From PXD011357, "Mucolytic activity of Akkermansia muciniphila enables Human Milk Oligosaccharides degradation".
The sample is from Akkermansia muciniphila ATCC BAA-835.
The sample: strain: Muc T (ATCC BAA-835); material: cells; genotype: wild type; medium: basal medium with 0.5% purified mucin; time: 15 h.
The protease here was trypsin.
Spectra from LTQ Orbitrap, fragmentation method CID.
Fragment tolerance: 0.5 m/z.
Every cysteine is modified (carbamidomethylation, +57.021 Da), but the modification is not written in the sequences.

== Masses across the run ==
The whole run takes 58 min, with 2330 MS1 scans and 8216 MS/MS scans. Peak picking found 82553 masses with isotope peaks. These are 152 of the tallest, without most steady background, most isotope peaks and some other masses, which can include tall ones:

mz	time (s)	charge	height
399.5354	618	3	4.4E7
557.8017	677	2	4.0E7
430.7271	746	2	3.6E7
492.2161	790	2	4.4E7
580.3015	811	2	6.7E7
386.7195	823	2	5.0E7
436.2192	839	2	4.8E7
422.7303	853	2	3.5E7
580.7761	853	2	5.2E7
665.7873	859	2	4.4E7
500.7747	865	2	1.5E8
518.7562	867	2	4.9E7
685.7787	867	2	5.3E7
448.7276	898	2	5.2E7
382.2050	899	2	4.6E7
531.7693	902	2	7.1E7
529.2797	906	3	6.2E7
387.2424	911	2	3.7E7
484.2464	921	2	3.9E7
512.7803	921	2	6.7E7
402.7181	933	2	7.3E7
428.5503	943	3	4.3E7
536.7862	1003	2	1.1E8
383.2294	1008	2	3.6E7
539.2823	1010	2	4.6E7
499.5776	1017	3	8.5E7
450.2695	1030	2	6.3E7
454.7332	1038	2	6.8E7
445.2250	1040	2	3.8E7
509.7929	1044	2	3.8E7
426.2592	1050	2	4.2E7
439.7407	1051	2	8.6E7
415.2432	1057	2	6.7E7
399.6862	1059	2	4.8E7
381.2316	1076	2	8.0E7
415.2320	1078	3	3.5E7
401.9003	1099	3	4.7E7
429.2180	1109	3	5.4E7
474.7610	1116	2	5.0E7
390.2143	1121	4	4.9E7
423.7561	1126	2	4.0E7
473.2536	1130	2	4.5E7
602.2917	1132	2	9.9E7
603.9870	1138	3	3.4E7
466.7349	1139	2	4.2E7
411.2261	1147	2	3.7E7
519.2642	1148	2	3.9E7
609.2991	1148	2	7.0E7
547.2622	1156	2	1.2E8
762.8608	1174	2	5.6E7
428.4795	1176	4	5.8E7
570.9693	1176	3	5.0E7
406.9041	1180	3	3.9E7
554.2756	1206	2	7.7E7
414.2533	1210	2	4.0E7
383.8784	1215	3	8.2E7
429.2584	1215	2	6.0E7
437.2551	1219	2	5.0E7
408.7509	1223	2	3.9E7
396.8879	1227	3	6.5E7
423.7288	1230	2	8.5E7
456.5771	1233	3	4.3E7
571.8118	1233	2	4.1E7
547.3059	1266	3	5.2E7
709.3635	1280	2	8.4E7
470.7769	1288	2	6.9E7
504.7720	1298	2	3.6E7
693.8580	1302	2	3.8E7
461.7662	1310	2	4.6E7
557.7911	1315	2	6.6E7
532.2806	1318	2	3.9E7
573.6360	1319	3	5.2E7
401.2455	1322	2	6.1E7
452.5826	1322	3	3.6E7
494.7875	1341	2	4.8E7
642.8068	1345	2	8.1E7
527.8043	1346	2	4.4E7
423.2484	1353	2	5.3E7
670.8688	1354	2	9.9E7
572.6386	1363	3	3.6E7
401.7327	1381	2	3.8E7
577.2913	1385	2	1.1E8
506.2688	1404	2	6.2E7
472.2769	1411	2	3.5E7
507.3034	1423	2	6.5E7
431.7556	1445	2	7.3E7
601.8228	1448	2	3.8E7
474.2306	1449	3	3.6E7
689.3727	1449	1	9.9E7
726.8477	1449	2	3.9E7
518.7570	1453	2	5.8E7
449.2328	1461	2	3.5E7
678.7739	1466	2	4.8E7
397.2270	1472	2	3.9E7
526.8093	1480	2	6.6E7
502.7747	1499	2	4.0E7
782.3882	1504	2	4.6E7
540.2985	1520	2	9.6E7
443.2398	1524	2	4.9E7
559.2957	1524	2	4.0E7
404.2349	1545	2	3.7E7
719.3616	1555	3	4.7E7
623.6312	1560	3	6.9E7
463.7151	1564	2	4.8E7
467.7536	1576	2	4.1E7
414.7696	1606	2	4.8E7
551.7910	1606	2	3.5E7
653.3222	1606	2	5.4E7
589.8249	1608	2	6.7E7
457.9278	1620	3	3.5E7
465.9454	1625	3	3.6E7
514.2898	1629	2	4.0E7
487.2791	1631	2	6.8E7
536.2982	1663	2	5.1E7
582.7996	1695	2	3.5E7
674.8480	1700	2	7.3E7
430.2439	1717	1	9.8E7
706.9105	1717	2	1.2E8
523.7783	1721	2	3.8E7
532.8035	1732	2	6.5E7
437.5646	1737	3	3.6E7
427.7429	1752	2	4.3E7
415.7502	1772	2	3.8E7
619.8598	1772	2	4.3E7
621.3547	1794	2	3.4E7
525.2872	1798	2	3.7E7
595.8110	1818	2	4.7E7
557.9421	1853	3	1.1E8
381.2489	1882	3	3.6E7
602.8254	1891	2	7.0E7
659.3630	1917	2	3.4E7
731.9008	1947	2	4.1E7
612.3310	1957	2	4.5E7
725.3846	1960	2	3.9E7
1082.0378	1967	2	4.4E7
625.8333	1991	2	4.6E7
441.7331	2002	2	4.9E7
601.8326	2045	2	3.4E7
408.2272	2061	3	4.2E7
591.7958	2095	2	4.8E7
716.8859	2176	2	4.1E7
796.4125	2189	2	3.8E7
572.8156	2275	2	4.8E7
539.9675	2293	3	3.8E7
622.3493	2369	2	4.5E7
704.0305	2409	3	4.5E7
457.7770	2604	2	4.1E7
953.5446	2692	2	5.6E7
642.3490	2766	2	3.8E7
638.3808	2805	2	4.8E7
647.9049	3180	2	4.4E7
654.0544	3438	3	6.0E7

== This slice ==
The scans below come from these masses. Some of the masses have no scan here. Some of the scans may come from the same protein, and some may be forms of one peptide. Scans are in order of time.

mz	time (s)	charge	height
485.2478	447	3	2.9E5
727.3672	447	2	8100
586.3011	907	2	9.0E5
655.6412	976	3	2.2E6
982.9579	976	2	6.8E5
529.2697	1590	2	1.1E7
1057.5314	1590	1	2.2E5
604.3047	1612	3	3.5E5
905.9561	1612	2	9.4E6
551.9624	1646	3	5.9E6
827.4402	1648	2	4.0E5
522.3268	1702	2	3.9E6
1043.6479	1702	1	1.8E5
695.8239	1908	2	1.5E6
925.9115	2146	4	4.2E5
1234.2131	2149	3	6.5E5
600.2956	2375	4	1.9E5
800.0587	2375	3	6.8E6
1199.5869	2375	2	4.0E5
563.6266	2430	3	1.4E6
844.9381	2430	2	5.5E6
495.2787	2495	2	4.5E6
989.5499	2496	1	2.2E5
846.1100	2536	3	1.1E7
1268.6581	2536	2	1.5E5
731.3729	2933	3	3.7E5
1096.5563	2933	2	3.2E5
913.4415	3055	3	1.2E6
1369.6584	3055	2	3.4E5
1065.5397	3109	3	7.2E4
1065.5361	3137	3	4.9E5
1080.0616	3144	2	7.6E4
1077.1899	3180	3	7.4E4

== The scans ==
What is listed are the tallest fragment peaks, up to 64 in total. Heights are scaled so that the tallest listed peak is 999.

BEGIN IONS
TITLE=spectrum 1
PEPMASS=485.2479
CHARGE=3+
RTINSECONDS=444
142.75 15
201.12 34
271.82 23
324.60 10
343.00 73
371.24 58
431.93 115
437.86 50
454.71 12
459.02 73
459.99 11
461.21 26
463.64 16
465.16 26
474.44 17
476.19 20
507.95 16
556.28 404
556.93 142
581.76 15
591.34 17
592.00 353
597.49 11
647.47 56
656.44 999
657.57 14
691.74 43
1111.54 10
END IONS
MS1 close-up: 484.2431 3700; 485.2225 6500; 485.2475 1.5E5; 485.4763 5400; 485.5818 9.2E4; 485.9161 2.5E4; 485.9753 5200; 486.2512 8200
Matched peaks: y10(2+) (556.28), y10(3+) (371.24), y11(2+) (592.00), y12(2+) (656.44), y12(3+) (437.86), y13(2+) (691.74), b3 (271.82), b4 (343.00), y12-18(3+) (431.93)
Sequence: AAEAPAADQPKQEK
Estimated probability: 0.90
Runners-up: none close
Protein: Peptidyl-prolyl cis-trans isomerase (Amuc_1282, B2URM2)

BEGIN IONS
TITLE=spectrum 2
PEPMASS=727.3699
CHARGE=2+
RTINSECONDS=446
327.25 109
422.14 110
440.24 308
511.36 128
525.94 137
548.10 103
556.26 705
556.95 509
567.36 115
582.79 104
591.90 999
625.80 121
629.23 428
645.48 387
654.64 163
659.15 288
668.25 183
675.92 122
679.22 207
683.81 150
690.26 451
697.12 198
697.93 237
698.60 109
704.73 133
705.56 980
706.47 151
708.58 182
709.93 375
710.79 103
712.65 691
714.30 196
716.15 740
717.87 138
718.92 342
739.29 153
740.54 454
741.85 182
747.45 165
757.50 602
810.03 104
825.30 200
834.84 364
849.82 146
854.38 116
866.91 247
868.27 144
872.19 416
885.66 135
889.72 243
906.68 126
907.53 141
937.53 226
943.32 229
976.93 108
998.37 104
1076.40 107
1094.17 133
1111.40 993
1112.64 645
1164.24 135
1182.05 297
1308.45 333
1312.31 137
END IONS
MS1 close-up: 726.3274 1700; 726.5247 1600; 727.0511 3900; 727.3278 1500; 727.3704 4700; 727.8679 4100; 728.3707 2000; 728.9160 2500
Matched peaks: y5 (629.23), y6 (757.50), y7 (872.19), y8 (943.32), y10 (1111.40), y10(2+) (556.26), y11(2+) (591.90), b5 (440.24), b6 (511.36), b8 (697.12), b9 (825.30), y6-18 (739.29), y7-18 (854.38), b5-18 (422.14), b8-18 (679.22)
Sequence: AAEAPAADQPKQEK
Estimated probability: 0.99
Runners-up: none close
Protein: Peptidyl-prolyl cis-trans isomerase (Amuc_1282, B2URM2)

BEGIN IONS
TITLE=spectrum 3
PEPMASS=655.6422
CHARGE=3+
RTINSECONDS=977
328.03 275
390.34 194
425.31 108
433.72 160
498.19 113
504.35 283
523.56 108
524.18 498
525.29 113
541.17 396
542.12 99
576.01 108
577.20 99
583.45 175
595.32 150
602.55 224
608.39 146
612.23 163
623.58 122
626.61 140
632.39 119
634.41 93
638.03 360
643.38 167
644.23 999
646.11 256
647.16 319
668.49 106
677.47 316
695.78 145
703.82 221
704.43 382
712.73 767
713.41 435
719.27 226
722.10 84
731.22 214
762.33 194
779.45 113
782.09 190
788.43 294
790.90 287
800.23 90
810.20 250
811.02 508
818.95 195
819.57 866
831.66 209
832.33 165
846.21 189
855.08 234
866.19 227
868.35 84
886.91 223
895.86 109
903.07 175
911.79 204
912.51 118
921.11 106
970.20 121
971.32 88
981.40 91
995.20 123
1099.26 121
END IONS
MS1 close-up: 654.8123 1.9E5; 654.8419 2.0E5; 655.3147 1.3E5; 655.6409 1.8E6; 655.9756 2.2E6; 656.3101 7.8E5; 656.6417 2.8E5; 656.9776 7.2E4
Matched peaks: y4 (504.35), y5 (632.39), y6 (719.27), y7 (866.19), y7(2+) (433.72), y8 (995.20), y10(2+) (583.45), y12(2+) (677.47), y13(2+) (712.73), y14(2+) (762.33), y15(2+) (790.90), y16(2+) (819.57), y17(2+) (855.08), y18(2+) (911.79), b4 (328.03), b7 (541.17), b8 (612.23), b10 (800.23), b16(2+) (731.22), b17(2+) (788.43), b19(2+) (895.86), b7-17 (524.18), b7-17 M+1 (525.29), b7 M+1 (542.12)
Sequence: AANAGGVATSGLEM(ox)SQNSQR
Estimated probability: 0.99
Runners-up: none close
Protein: Glutamate dehydrogenase (Amuc_2051, B2UP90)

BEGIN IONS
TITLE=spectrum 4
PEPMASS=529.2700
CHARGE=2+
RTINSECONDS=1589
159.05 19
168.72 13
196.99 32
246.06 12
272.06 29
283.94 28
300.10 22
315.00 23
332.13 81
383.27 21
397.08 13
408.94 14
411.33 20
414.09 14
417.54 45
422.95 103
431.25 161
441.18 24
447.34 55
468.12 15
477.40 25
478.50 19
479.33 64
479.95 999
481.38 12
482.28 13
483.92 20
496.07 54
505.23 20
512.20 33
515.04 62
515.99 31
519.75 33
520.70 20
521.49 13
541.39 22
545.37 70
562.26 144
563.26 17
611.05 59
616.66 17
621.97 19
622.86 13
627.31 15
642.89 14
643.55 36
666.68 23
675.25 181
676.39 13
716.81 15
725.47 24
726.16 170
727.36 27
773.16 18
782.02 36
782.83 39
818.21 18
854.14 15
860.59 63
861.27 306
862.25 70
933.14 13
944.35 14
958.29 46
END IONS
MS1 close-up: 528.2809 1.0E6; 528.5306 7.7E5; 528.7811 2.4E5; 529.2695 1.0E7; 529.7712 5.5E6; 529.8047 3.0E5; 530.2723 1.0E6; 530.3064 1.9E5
Matched peaks: y3 (332.13), y5 (562.26), y6 (675.25), y7 (861.27), y7(2+) (431.25), y8 (958.29), y8(2+) (479.95), b2 (196.99), b3 (383.27), b4 (496.07), b5 (611.05), b6 (726.16), y3-17 (315.00), y5 M+1 (563.26), y6 M+1 (676.39), y7 M+1 (862.25)
Sequence: VPWIDDQGK
Estimated probability: 0.99
Runners-up: none close
Protein: Glutamate dehydrogenase (Amuc_2051, B2UP90)

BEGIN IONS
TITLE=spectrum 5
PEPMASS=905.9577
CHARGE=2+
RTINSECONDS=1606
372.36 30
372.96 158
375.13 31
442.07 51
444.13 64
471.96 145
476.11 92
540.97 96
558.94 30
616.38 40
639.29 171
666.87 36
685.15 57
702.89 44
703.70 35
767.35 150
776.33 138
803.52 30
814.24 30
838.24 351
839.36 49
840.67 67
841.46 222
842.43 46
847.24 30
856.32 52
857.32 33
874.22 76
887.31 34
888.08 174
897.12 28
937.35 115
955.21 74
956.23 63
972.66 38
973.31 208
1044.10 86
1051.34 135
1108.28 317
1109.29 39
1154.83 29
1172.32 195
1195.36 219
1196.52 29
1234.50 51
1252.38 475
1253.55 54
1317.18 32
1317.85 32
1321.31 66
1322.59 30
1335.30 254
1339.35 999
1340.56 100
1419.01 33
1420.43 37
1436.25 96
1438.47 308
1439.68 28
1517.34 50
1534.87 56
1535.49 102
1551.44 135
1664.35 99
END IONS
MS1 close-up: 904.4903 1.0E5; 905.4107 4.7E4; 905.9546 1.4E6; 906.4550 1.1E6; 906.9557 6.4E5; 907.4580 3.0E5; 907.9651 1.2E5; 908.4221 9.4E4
Matched peaks: y3 (375.13), y4 (476.11), y5 (639.29), y7 (838.24), y8 (937.35), y9 (1051.34), y10 (1108.28), y11 (1195.36), y12 (1252.38), y13 (1339.35), y14 (1438.47), y15 (1551.44), y15(2+) (776.33), b3 (372.96), b4 (471.96), b5 (558.94), b9 (874.22), b10 (973.31), b11 (1044.10), b12 (1172.32), b13 (1335.30), b14 (1436.25), b15 (1535.49), b16 (1664.35), y12-18 (1234.50), y13-18 (1321.31), y14-18 (1420.43), b5-18 (540.97), b7-18 (685.15), b10-18 (955.21), a4 (444.13), y6 or y15-18(2+) (767.35), y7 M+1 (839.36), y10 M+1 (1109.29), y11 M+1 (1196.52), y12 M+1 (1253.55)
Sequence: VCLVSGSGNVAQYTVEK
Estimated probability: 0.99
Runners-up: none close
Protein: Glutamate dehydrogenase (Amuc_2051, B2UP90)

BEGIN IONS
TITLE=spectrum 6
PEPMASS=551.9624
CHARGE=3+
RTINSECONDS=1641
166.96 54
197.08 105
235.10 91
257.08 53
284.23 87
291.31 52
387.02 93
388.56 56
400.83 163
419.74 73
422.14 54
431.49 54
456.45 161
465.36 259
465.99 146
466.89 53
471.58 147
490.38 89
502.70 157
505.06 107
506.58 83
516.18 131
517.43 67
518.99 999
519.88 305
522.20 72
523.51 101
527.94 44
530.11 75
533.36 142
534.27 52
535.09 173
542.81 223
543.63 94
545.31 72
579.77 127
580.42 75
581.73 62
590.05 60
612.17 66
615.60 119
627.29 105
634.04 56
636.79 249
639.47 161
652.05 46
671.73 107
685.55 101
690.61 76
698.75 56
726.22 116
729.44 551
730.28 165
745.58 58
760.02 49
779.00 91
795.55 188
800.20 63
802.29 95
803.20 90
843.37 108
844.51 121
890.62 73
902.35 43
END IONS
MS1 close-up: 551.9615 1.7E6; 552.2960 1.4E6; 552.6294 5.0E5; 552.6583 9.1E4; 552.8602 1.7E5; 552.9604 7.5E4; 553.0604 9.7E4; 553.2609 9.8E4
Against scan 4, the neutral mass is about 596.34 Da heavier. The peaks in common include scan 4's b2 and b6. Moved by the same mass, divided by the ion's charge: scan 4's y7(2+) to 729.44 (y12(2+) here).
Matched peaks: y4 (516.18), y7(2+) (400.83), y9(2+) (522.20), y10(2+) (579.77), y10(3+) (387.02), y11(2+) (636.79), y12(2+) (729.44), y13(3+) (518.99), b2 (197.08), b6 (726.22), b11(2+) (634.04), b8(2+) or y8-17(2+) (456.45)
Sequence: VPWIDDQGKVQVNR
Estimated probability: 0.99
Runners-up: none close
Protein: Glutamate dehydrogenase (Amuc_2051, B2UP90)

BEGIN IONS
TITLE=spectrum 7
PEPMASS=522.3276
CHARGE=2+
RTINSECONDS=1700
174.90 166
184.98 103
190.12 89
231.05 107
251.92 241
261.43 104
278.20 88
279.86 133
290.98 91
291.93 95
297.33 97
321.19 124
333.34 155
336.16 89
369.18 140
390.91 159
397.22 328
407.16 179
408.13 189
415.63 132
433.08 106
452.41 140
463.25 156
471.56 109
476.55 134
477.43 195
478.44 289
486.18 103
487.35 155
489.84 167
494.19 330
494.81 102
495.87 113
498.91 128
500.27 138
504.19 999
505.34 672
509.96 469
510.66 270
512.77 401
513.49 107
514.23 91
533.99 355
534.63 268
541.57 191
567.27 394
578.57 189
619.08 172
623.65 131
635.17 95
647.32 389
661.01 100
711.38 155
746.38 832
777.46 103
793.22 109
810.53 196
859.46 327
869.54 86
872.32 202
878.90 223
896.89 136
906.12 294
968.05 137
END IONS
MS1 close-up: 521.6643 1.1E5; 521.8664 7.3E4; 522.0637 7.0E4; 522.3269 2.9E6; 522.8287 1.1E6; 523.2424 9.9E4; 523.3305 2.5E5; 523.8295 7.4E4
Matched peaks: y3 (333.34), y6 (533.99), y7 (647.32), y8 (746.38), y9 (859.46), b2 (184.98), b4 (397.22), b6 (567.27), b8 (711.38), a4 (369.18), parent-18(2+) (513.49)
Sequence: ALIVIGGSSVK
Estimated probability: 0.99
Runners-up: none close
Protein: Iron-containing alcohol dehydrogenase (Amuc_1911, B2UNK9)

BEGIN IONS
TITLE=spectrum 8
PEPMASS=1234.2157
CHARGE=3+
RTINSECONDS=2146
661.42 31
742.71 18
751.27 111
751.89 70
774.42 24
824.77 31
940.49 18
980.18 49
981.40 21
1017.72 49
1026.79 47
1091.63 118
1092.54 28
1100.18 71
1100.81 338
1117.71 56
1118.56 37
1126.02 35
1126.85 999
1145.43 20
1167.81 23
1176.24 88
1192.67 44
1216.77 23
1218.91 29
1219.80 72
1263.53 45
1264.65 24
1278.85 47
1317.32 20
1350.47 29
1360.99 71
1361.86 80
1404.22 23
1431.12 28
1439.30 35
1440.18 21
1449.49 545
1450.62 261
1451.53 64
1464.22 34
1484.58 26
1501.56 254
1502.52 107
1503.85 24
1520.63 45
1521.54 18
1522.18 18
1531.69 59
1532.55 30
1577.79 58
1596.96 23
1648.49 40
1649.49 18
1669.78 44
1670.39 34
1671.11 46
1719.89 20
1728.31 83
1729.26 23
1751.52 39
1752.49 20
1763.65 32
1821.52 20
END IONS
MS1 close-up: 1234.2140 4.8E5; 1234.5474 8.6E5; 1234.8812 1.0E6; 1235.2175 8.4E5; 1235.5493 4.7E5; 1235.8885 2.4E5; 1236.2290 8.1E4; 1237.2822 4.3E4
Matched peaks: y10 (1145.43), y12 (1317.32), y14 (1501.56), y14(2+) (751.27), y15 (1648.49), y15(2+) (824.77), y20(2+) (1126.85), y21(2+) (1176.24), y24(2+) (1360.99), y25(2+) (1439.30), y27(2+) (1531.69), y29(2+) (1669.78), b8 (980.18), b10 (1263.53), b11 (1350.47), b12 (1449.49), b15 (1821.52), b17(2+) (1026.79), b18(2+) (1100.81), b20(2+) (1192.67), b25(2+) (1464.22), b26(2+) (1520.63), b27(2+) (1577.79), b30(2+) (1728.31), b31(2+) (1763.65), y14-17 (1484.58), b18-18(2+) (1091.63), b10 M+1 (1264.65), b12 M+1 (1450.62), y14 M+1 (1502.52), y15 M+1 (1649.49)
Sequence: AQYFEGQRPWSVPCDCAFPSATQNEINGEDAR
Estimated probability: 0.99
Runners-up: none close
Protein: Glutamate dehydrogenase (Amuc_2051, B2UP90)

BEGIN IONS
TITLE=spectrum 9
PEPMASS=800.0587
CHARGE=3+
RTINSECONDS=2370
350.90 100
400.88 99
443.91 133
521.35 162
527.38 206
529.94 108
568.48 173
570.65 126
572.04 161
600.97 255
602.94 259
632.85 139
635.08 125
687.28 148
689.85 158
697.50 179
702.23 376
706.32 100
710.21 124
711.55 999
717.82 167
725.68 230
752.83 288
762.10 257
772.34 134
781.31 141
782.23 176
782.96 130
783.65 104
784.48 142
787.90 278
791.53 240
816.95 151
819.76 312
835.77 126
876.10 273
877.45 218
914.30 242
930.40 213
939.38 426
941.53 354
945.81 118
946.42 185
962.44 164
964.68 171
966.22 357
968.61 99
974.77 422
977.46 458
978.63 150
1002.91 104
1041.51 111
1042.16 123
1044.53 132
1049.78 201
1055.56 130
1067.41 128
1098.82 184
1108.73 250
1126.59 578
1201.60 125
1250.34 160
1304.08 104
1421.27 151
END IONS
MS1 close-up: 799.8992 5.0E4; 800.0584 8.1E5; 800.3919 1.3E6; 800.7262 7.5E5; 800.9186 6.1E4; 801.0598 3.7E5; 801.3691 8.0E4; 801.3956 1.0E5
Matched peaks: y5 (521.35), y8 (819.76), y10 (977.46), b6 (710.21), b12(2+) (711.55), b13(2+) (762.10), b17(2+) (939.38), b18(2+) (974.77), b21(2+) (1126.59), b12-18(2+) (702.23), b13-18(2+) (752.83), b14-18(2+) (781.31), b15-18(2+) (816.95), b17-18(2+) (930.40), y18(2+) or b18-18(2+) (966.22), y10 M+1 (978.63)
Sequence: EYSSDKSFTNYVTGANIAGFVK
Estimated probability: 0.90
Runners-up: none close
Protein: Glutamate dehydrogenase (Amuc_2051, B2UP90)

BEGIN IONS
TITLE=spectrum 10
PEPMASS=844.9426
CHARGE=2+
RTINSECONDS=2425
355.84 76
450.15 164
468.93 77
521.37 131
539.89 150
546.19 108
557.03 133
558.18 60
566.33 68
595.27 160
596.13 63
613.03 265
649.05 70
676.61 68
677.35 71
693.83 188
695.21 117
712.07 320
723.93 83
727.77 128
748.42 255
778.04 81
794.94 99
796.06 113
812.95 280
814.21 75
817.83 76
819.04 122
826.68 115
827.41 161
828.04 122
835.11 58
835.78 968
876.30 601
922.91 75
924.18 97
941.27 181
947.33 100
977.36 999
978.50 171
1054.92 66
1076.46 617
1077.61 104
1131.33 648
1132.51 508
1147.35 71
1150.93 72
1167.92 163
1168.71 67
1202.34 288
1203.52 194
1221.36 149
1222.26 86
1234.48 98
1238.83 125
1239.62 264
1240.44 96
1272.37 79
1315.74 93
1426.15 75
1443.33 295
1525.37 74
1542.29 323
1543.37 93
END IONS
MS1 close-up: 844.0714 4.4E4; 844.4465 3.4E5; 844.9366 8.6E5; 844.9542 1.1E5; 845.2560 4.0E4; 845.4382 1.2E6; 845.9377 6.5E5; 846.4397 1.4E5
Matched peaks: y5 (521.37), y7 (748.42), y9 (876.30), y10 (977.36), y11 (1076.46), y13(2+) (677.35), y14(2+) (727.77), b5 (613.03), b6 (712.07), b9 (941.27), b14 (1443.33), b5-18 (595.27), b6-17 (695.21), b7-17 (796.06), b9-17 (924.18), y4 or b4 (450.15), b12-18 or y12-18 (1221.36), y12 or b12 (1239.62), parent-18(2+) (835.78), y10 M+1 (978.50), y11 M+1 (1077.61)
Sequence: SFTNYVTGANIAGFVK
Estimated probability: 0.90
Runners-up: none close
Protein: Glutamate dehydrogenase (Amuc_2051, B2UP90)

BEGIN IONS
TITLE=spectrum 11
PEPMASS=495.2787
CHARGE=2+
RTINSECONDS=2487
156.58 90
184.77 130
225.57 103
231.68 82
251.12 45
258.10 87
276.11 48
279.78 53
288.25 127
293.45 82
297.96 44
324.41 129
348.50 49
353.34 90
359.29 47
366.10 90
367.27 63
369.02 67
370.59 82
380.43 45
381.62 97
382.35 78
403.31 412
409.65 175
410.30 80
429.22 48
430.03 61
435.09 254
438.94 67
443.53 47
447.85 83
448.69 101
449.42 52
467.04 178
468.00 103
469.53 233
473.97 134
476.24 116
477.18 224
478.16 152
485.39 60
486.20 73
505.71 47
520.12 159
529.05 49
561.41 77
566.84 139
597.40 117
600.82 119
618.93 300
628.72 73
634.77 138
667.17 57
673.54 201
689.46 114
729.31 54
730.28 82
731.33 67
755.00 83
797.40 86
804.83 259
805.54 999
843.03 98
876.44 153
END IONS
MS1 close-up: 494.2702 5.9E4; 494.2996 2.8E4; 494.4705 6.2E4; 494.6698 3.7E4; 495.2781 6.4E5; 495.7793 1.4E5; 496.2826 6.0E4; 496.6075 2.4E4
Matched peaks: y4 (520.12), y5 (618.93), y6 (805.54), y6(2+) (403.31), y7 (876.44), b2 (184.77), b6 (730.28), b7 (843.03), parent-18(2+) (486.20)
Sequence: LAWVMELK
Estimated probability: 0.99
Runners-up: none close
Protein: Glutamate dehydrogenase (Amuc_2051, B2UP90)

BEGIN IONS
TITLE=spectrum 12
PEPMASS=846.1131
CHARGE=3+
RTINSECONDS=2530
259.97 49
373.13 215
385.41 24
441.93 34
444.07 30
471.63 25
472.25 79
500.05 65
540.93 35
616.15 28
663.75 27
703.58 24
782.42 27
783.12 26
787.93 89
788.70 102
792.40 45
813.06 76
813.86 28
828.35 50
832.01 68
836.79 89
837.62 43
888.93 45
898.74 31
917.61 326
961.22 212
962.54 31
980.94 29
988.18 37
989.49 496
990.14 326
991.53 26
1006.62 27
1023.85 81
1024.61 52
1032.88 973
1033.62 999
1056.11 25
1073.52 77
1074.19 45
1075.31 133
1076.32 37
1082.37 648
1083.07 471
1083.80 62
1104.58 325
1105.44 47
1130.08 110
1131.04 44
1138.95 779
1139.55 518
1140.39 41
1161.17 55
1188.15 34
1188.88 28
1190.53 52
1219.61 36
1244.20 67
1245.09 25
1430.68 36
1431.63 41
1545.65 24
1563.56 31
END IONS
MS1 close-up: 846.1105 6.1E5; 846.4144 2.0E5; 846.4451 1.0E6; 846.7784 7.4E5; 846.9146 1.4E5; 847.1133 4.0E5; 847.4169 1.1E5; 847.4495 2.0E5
Compared with scan 5, this peptide measures about 725.42 Da heavier. Shared peaks include scan 5's b3 and b4. Shifted by that mass, divided by the ion's charge: scan 5's y15(2+) to 1138.95 (y22(2+) here).
Matched peaks: y14(2+) (782.42), y15(2+) (832.01), y16(2+) (888.93), y17(2+) (917.61), y18(2+) (961.22), y19(2+) (989.49), y20(2+) (1032.88), y21(2+) (1082.37), y22(2+) (1138.95), b2 (259.97), b3 (373.13), b4 (472.25), b6 (616.15), b20(2+) (1075.31), y20-18(2+) (1023.85), y22-18(2+) (1130.08)
Sequence: VCLVSGSGNVAQYTVEKLNELGAK
Estimated probability: 0.90
Runners-up: none close
Protein: Glutamate dehydrogenase (Amuc_2051, B2UP90)

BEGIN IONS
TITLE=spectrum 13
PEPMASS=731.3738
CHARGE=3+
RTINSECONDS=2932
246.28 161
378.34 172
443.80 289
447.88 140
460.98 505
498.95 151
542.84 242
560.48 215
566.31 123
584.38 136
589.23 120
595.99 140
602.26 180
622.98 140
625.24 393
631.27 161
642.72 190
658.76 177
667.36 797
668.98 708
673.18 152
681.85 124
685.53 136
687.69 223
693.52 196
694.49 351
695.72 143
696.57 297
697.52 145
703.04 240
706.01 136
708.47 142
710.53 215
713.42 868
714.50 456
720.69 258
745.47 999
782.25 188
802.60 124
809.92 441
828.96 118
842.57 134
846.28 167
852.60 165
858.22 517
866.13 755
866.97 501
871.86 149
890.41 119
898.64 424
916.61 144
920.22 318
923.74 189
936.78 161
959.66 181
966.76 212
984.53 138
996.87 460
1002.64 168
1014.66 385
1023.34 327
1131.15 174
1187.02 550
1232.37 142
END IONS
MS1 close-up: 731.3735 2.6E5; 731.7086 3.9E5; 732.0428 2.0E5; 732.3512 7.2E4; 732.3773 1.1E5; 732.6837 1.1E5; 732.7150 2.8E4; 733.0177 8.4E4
Matched peaks: y4 (460.98), y6 (631.27), y7 (745.47), y8 (858.22), y11(2+) (589.23), y15(2+) (782.25), y16(2+) (846.28), b14(2+) (667.36), b17(2+) (809.92), b18(2+) (866.13), b19(2+) (923.74), b21(2+) (1023.34), b14-18(2+) (658.76), b20(2+) or y19-18(2+) (966.76)
Sequence: VAAAMGQEASVDGFLNGLNSLK
Estimated probability: 0.90
Runners-up: none close
Protein: Iron-containing alcohol dehydrogenase (Amuc_1911, B2UNK9)

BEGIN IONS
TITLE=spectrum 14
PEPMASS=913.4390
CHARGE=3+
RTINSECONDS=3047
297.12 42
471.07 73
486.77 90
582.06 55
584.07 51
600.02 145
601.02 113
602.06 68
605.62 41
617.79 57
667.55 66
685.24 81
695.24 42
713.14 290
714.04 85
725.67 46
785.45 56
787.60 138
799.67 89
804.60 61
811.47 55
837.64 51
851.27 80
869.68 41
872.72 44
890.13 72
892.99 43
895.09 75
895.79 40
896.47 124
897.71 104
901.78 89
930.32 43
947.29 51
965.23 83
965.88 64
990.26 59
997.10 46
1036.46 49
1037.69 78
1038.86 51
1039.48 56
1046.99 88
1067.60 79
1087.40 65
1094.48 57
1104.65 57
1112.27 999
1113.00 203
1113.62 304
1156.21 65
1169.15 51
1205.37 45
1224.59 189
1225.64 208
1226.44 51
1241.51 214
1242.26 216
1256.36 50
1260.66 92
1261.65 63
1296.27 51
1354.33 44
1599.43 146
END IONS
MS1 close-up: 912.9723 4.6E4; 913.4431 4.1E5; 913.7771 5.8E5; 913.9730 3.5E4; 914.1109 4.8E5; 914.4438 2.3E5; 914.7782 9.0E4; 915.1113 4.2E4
Matched peaks: y9 (965.23), y10 (1094.48), b22(2+) (1169.15), b23(2+) (1225.64)
Sequence: NGCTLVAEGANMPTDLEGIETYLAAK
Estimated probability: 0.60
Runners-up: none close
Protein: Glutamate dehydrogenase (Amuc_2051, B2UP90), if the peptide is right

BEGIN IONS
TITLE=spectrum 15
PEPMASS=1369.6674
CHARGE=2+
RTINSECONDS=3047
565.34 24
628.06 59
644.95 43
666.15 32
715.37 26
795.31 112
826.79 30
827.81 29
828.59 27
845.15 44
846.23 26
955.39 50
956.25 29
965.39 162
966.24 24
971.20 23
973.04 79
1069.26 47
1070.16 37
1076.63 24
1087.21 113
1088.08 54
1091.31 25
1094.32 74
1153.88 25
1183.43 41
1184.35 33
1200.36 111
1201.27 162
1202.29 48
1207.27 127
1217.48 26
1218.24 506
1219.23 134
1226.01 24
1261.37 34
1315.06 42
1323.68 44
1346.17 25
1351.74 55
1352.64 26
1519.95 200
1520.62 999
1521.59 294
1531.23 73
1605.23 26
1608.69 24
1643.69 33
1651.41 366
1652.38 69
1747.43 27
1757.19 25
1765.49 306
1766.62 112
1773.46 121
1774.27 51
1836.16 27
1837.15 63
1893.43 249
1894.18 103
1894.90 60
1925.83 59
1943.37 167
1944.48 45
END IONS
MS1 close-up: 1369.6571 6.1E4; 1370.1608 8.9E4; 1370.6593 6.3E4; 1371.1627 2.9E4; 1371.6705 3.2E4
Matched peaks: y6 (666.15), y7 (795.31), y9 (965.39), y10 (1094.32), y11 (1207.27), y14 (1520.62), y15 (1651.41), y16 (1765.49), y18 (1893.43), b6 (644.95), b8 (845.15), b10 (973.04), b11 (1087.21), b12 (1218.24), b15 (1531.23), b17 (1773.46), b6-17 (628.06), b11-18 (1069.26), b12-18 (1200.36), b12-17 (1201.27), b8 M+1 (846.23), y9 M+1 (966.24), b11 M+1 (1088.08), b12-17 M+1 (1202.29), b12 M+1 (1219.23), y14 M+1 (1521.59), y15 M+1 (1652.38), y16 M+1 (1766.62), b17 M+1 (1774.27)
Sequence: NGCTLVAEGANMPTDLEGIETYLAAK
Estimated probability: 0.90
Runners-up: none close
Protein: Glutamate dehydrogenase (Amuc_2051, B2UP90)

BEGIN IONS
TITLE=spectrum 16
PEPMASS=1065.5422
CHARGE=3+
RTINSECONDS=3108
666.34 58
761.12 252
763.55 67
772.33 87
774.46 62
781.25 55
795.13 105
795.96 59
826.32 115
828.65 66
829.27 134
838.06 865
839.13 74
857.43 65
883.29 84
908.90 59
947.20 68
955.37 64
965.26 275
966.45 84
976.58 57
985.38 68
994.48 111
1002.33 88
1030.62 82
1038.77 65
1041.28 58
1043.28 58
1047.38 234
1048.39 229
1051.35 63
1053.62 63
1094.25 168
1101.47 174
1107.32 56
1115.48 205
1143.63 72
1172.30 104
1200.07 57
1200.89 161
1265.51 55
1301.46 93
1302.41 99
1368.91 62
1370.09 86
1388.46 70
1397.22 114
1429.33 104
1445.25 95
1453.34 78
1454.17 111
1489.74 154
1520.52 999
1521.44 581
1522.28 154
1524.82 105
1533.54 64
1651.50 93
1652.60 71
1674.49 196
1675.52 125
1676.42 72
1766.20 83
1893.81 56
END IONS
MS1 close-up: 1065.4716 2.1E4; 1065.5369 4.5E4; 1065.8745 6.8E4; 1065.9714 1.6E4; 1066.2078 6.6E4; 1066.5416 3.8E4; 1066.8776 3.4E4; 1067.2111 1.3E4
Against scan 15, this peptide measures about 456.28 Da heavier. The peaks in common include that scan's y7, y9, y10, y14 and y15. Shifted by that mass: that scan's b6 to 1101.47 (b10 here), b8 to 1301.46 (b12 here), b10 to 1429.33 (b14 here), b12 to 1674.49 (b16 here).
Matched peaks: y7 (795.13), y9 (965.26), y10 (1094.25), y14 (1520.52), y14(2+) (761.12), y15 (1651.50), y15(2+) (826.32), y16(2+) (883.29), y20(2+) (1047.38), y26(2+) (1370.09), b9 (1002.33), b10 (1101.47), b11 (1172.30), b12 (1301.46), b14 (1429.33), b15(2+) (772.33), b16 (1674.49), b16(2+) (838.06), b19(2+) (994.48), b21(2+) (1115.48), b23(2+) (1200.89), b26(2+) (1397.22), b27(2+) (1453.34), b29(2+) (1524.82), b16-18(2+) (828.65), y7 M+1 (795.96), y9 M+1 (966.45), y14 M+1 (1521.44), y15 M+1 (1652.60), b16 M+1 (1675.52)
Sequence: TLIKN(deam)GCTLVAEGANMPTDLEGIETYLAAK
Estimated probability: 0.90
Runners-up: none close
Protein: Glutamate dehydrogenase (Amuc_2051, B2UP90)

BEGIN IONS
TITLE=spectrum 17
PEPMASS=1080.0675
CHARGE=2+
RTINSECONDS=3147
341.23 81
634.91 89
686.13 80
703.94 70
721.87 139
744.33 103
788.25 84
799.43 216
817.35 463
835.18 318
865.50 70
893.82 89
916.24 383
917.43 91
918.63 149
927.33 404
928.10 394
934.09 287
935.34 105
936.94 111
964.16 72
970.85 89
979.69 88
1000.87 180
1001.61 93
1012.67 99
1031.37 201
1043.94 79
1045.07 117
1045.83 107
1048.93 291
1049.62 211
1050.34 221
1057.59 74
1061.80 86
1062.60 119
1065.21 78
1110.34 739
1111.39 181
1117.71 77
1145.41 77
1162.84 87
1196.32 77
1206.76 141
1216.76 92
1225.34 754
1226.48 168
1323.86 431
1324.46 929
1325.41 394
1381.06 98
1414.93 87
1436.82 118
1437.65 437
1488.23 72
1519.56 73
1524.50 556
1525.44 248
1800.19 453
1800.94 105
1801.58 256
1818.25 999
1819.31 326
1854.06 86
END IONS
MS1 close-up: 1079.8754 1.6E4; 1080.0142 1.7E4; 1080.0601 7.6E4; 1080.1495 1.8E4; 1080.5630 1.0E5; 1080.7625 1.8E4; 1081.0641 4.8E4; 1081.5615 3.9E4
Matched peaks: y3 (341.23), y10 (1110.34), y11 (1225.34), y12 (1324.46), y13 (1437.65), y14 (1524.50), y17(2+) (927.33), y18(2+) (1000.87), b6 (634.91), b7 (721.87), b8 (835.18), b9 (934.09), b14 (1519.56), b7-18 (703.94), b8-18 (817.35), b9-18 (916.24), b10-18 (1031.37), b9-18 M+1 (917.43), y10 M+1 (1111.39), y11 M+1 (1226.48), y12 M+1 (1325.41), y14 M+1 (1525.44)
Sequence: GTFPTMSIVDPELMLSVPPK
Estimated probability: 0.90
Runners-up: none close
Protein: Iron-containing alcohol dehydrogenase (Amuc_1911, B2UNK9)

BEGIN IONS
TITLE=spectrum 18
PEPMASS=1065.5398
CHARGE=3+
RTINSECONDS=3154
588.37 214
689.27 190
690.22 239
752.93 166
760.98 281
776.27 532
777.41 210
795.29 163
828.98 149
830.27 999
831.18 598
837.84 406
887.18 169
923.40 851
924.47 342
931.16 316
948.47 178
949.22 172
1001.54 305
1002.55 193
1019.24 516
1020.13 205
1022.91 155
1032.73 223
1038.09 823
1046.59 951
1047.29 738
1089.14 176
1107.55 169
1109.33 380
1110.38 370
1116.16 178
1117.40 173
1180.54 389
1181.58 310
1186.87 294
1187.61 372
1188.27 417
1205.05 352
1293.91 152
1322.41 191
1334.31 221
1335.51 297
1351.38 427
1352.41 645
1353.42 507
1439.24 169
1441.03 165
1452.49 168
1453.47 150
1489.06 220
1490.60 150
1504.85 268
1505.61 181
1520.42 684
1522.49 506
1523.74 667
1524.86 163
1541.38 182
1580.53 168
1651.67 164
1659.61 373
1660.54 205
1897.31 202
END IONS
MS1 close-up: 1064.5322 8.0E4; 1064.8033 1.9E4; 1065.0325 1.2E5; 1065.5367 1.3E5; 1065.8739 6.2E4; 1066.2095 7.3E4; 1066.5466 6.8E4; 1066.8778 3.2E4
The same precursor as scan 16. The peaks in common include scan 16's b16(2+), y7, y14(2+), y15 and y20(2+).
Matched peaks: y7 (795.29), y14(2+) (760.98), y15 (1651.67), y20(2+) (1047.29), y28(2+) (1490.60), b16(2+) (837.84), b28(2+) (1489.06), y9-17 (948.47), b16-18(2+) (828.98)
Sequence: TLIKN(deam)GCTLVAEGANMPTDLEGIETYLAAK
Estimated probability: 0.70
Runners-up: none close
Protein: Glutamate dehydrogenase (Amuc_2051, B2UP90), if the peptide is right

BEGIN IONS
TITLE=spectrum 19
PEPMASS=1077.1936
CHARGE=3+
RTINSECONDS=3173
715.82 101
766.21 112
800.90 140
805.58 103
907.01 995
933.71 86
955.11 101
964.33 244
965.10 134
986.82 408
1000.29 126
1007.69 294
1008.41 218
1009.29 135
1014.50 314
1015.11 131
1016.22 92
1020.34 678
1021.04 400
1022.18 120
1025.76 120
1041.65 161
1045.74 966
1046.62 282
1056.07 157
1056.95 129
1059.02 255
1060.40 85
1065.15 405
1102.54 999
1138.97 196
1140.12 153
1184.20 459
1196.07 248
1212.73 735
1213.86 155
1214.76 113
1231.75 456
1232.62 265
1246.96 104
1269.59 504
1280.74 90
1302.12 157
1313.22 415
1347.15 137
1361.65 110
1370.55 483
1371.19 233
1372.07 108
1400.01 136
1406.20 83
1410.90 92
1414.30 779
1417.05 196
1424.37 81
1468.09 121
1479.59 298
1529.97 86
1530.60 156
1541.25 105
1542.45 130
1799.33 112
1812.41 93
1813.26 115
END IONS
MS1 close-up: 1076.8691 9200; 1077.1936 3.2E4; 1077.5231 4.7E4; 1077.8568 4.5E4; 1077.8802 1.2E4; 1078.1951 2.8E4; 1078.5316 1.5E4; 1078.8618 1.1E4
Matched peaks: y6 (805.58), y14(2+) (800.90), y16(2+) (907.01), y18(2+) (1045.74), y19(2+) (1102.54), y20(2+) (1184.20), y21(2+) (1212.73), y22(2+) (1269.59), y23(2+) (1313.22), y24(2+) (1370.55), y25(2+) (1414.30), y26(2+) (1479.59), y26(3+) (986.82), y27(2+) (1530.60), b28(2+) (1542.45), b10-18 (1008.41), b10-18 M+1 (1009.29)
Sequence: AVTMSDSNGYIYDPDGISPEKLAWVMELK
Estimated probability: 0.99
Runners-up: none close
Protein: Glutamate dehydrogenase (Amuc_2051, B2UP90)

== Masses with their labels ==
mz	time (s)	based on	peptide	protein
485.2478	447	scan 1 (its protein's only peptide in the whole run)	AAEAPAADQPKQEK	Peptidyl-prolyl cis-trans isomerase (B2URM2) (rests on one peptide)
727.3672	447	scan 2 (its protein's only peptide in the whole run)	AAEAPAADQPKQEK	Peptidyl-prolyl cis-trans isomerase (B2URM2) (rests on one peptide)
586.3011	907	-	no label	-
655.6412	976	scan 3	AANAGGVATSGLEM(ox)SQNSQR	Glutamate dehydrogenase (B2UP90)
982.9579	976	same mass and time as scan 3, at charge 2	AANAGGVATSGLEM(ox)SQNSQR	Glutamate dehydrogenase (B2UP90)
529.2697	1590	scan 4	VPWIDDQGK	Glutamate dehydrogenase (B2UP90)
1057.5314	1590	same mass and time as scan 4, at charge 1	VPWIDDQGK	Glutamate dehydrogenase (B2UP90)
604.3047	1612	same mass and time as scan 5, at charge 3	VCLVSGSGNVAQYTVEK	Glutamate dehydrogenase (B2UP90)
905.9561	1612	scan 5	VCLVSGSGNVAQYTVEK	Glutamate dehydrogenase (B2UP90)
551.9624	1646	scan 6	VPWIDDQGKVQVNR	Glutamate dehydrogenase (B2UP90)
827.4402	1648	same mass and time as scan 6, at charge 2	VPWIDDQGKVQVNR	Glutamate dehydrogenase (B2UP90)
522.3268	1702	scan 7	ALIVIGGSSVK	Iron-containing alcohol dehydrogenase (B2UNK9)
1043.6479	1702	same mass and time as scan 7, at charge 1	ALIVIGGSSVK	Iron-containing alcohol dehydrogenase (B2UNK9)
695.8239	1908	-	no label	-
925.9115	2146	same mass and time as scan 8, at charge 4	AQYFEGQRPWSVPCDCAFPSATQNEINGEDAR	Glutamate dehydrogenase (B2UP90)
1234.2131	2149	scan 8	AQYFEGQRPWSVPCDCAFPSATQNEINGEDAR	Glutamate dehydrogenase (B2UP90)
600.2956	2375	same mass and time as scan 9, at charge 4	EYSSDKSFTNYVTGANIAGFVK	Glutamate dehydrogenase (B2UP90)
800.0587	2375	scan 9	EYSSDKSFTNYVTGANIAGFVK	Glutamate dehydrogenase (B2UP90)
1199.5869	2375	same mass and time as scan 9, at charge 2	EYSSDKSFTNYVTGANIAGFVK	Glutamate dehydrogenase (B2UP90)
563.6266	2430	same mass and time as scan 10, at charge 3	SFTNYVTGANIAGFVK	Glutamate dehydrogenase (B2UP90)
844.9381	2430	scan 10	SFTNYVTGANIAGFVK	Glutamate dehydrogenase (B2UP90)
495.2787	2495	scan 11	LAWVMELK	Glutamate dehydrogenase (B2UP90)
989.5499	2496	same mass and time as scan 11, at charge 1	LAWVMELK	Glutamate dehydrogenase (B2UP90)
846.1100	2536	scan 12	VCLVSGSGNVAQYTVEKLNELGAK	Glutamate dehydrogenase (B2UP90)
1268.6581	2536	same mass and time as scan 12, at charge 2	VCLVSGSGNVAQYTVEKLNELGAK	Glutamate dehydrogenase (B2UP90)
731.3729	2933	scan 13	VAAAMGQEASVDGFLNGLNSLK	Iron-containing alcohol dehydrogenase (B2UNK9)
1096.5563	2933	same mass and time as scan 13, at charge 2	VAAAMGQEASVDGFLNGLNSLK	Iron-containing alcohol dehydrogenase (B2UNK9)
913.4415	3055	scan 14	NGCTLVAEGANMPTDLEGIETYLAAK (uncertain)	Glutamate dehydrogenase (B2UP90), if the peptide is right
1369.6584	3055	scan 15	NGCTLVAEGANMPTDLEGIETYLAAK	Glutamate dehydrogenase (B2UP90)
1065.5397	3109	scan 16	TLIKN(deam)GCTLVAEGANMPTDLEGIETYLAAK	Glutamate dehydrogenase (B2UP90)
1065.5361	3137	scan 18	TLIKN(deam)GCTLVAEGANMPTDLEGIETYLAAK (uncertain)	Glutamate dehydrogenase (B2UP90), if the peptide is right
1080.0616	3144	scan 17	GTFPTMSIVDPELMLSVPPK	Iron-containing alcohol dehydrogenase (B2UNK9)
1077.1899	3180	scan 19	AVTMSDSNGYIYDPDGISPEKLAWVMELK	Glutamate dehydrogenase (B2UP90)

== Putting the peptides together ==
- Scans 3, 4, 5, 6, 8, 9, 10, 11, 12, 15, 16 and 19: 12 peptides of Glutamate dehydrogenase (Amuc_2051, B2UP90). These scans cover residues 64-77, 233-285, 302-363, 371-390 and 419-440 of its 451 residues. Scans 14 and 18 may belong here too.
- Scans 7, 13 and 17: 3 peptides of Iron-containing alcohol dehydrogenase (Amuc_1911, B2UNK9). These scans cover residues 33-43, 172-191 and 309-330 of its 386 residues.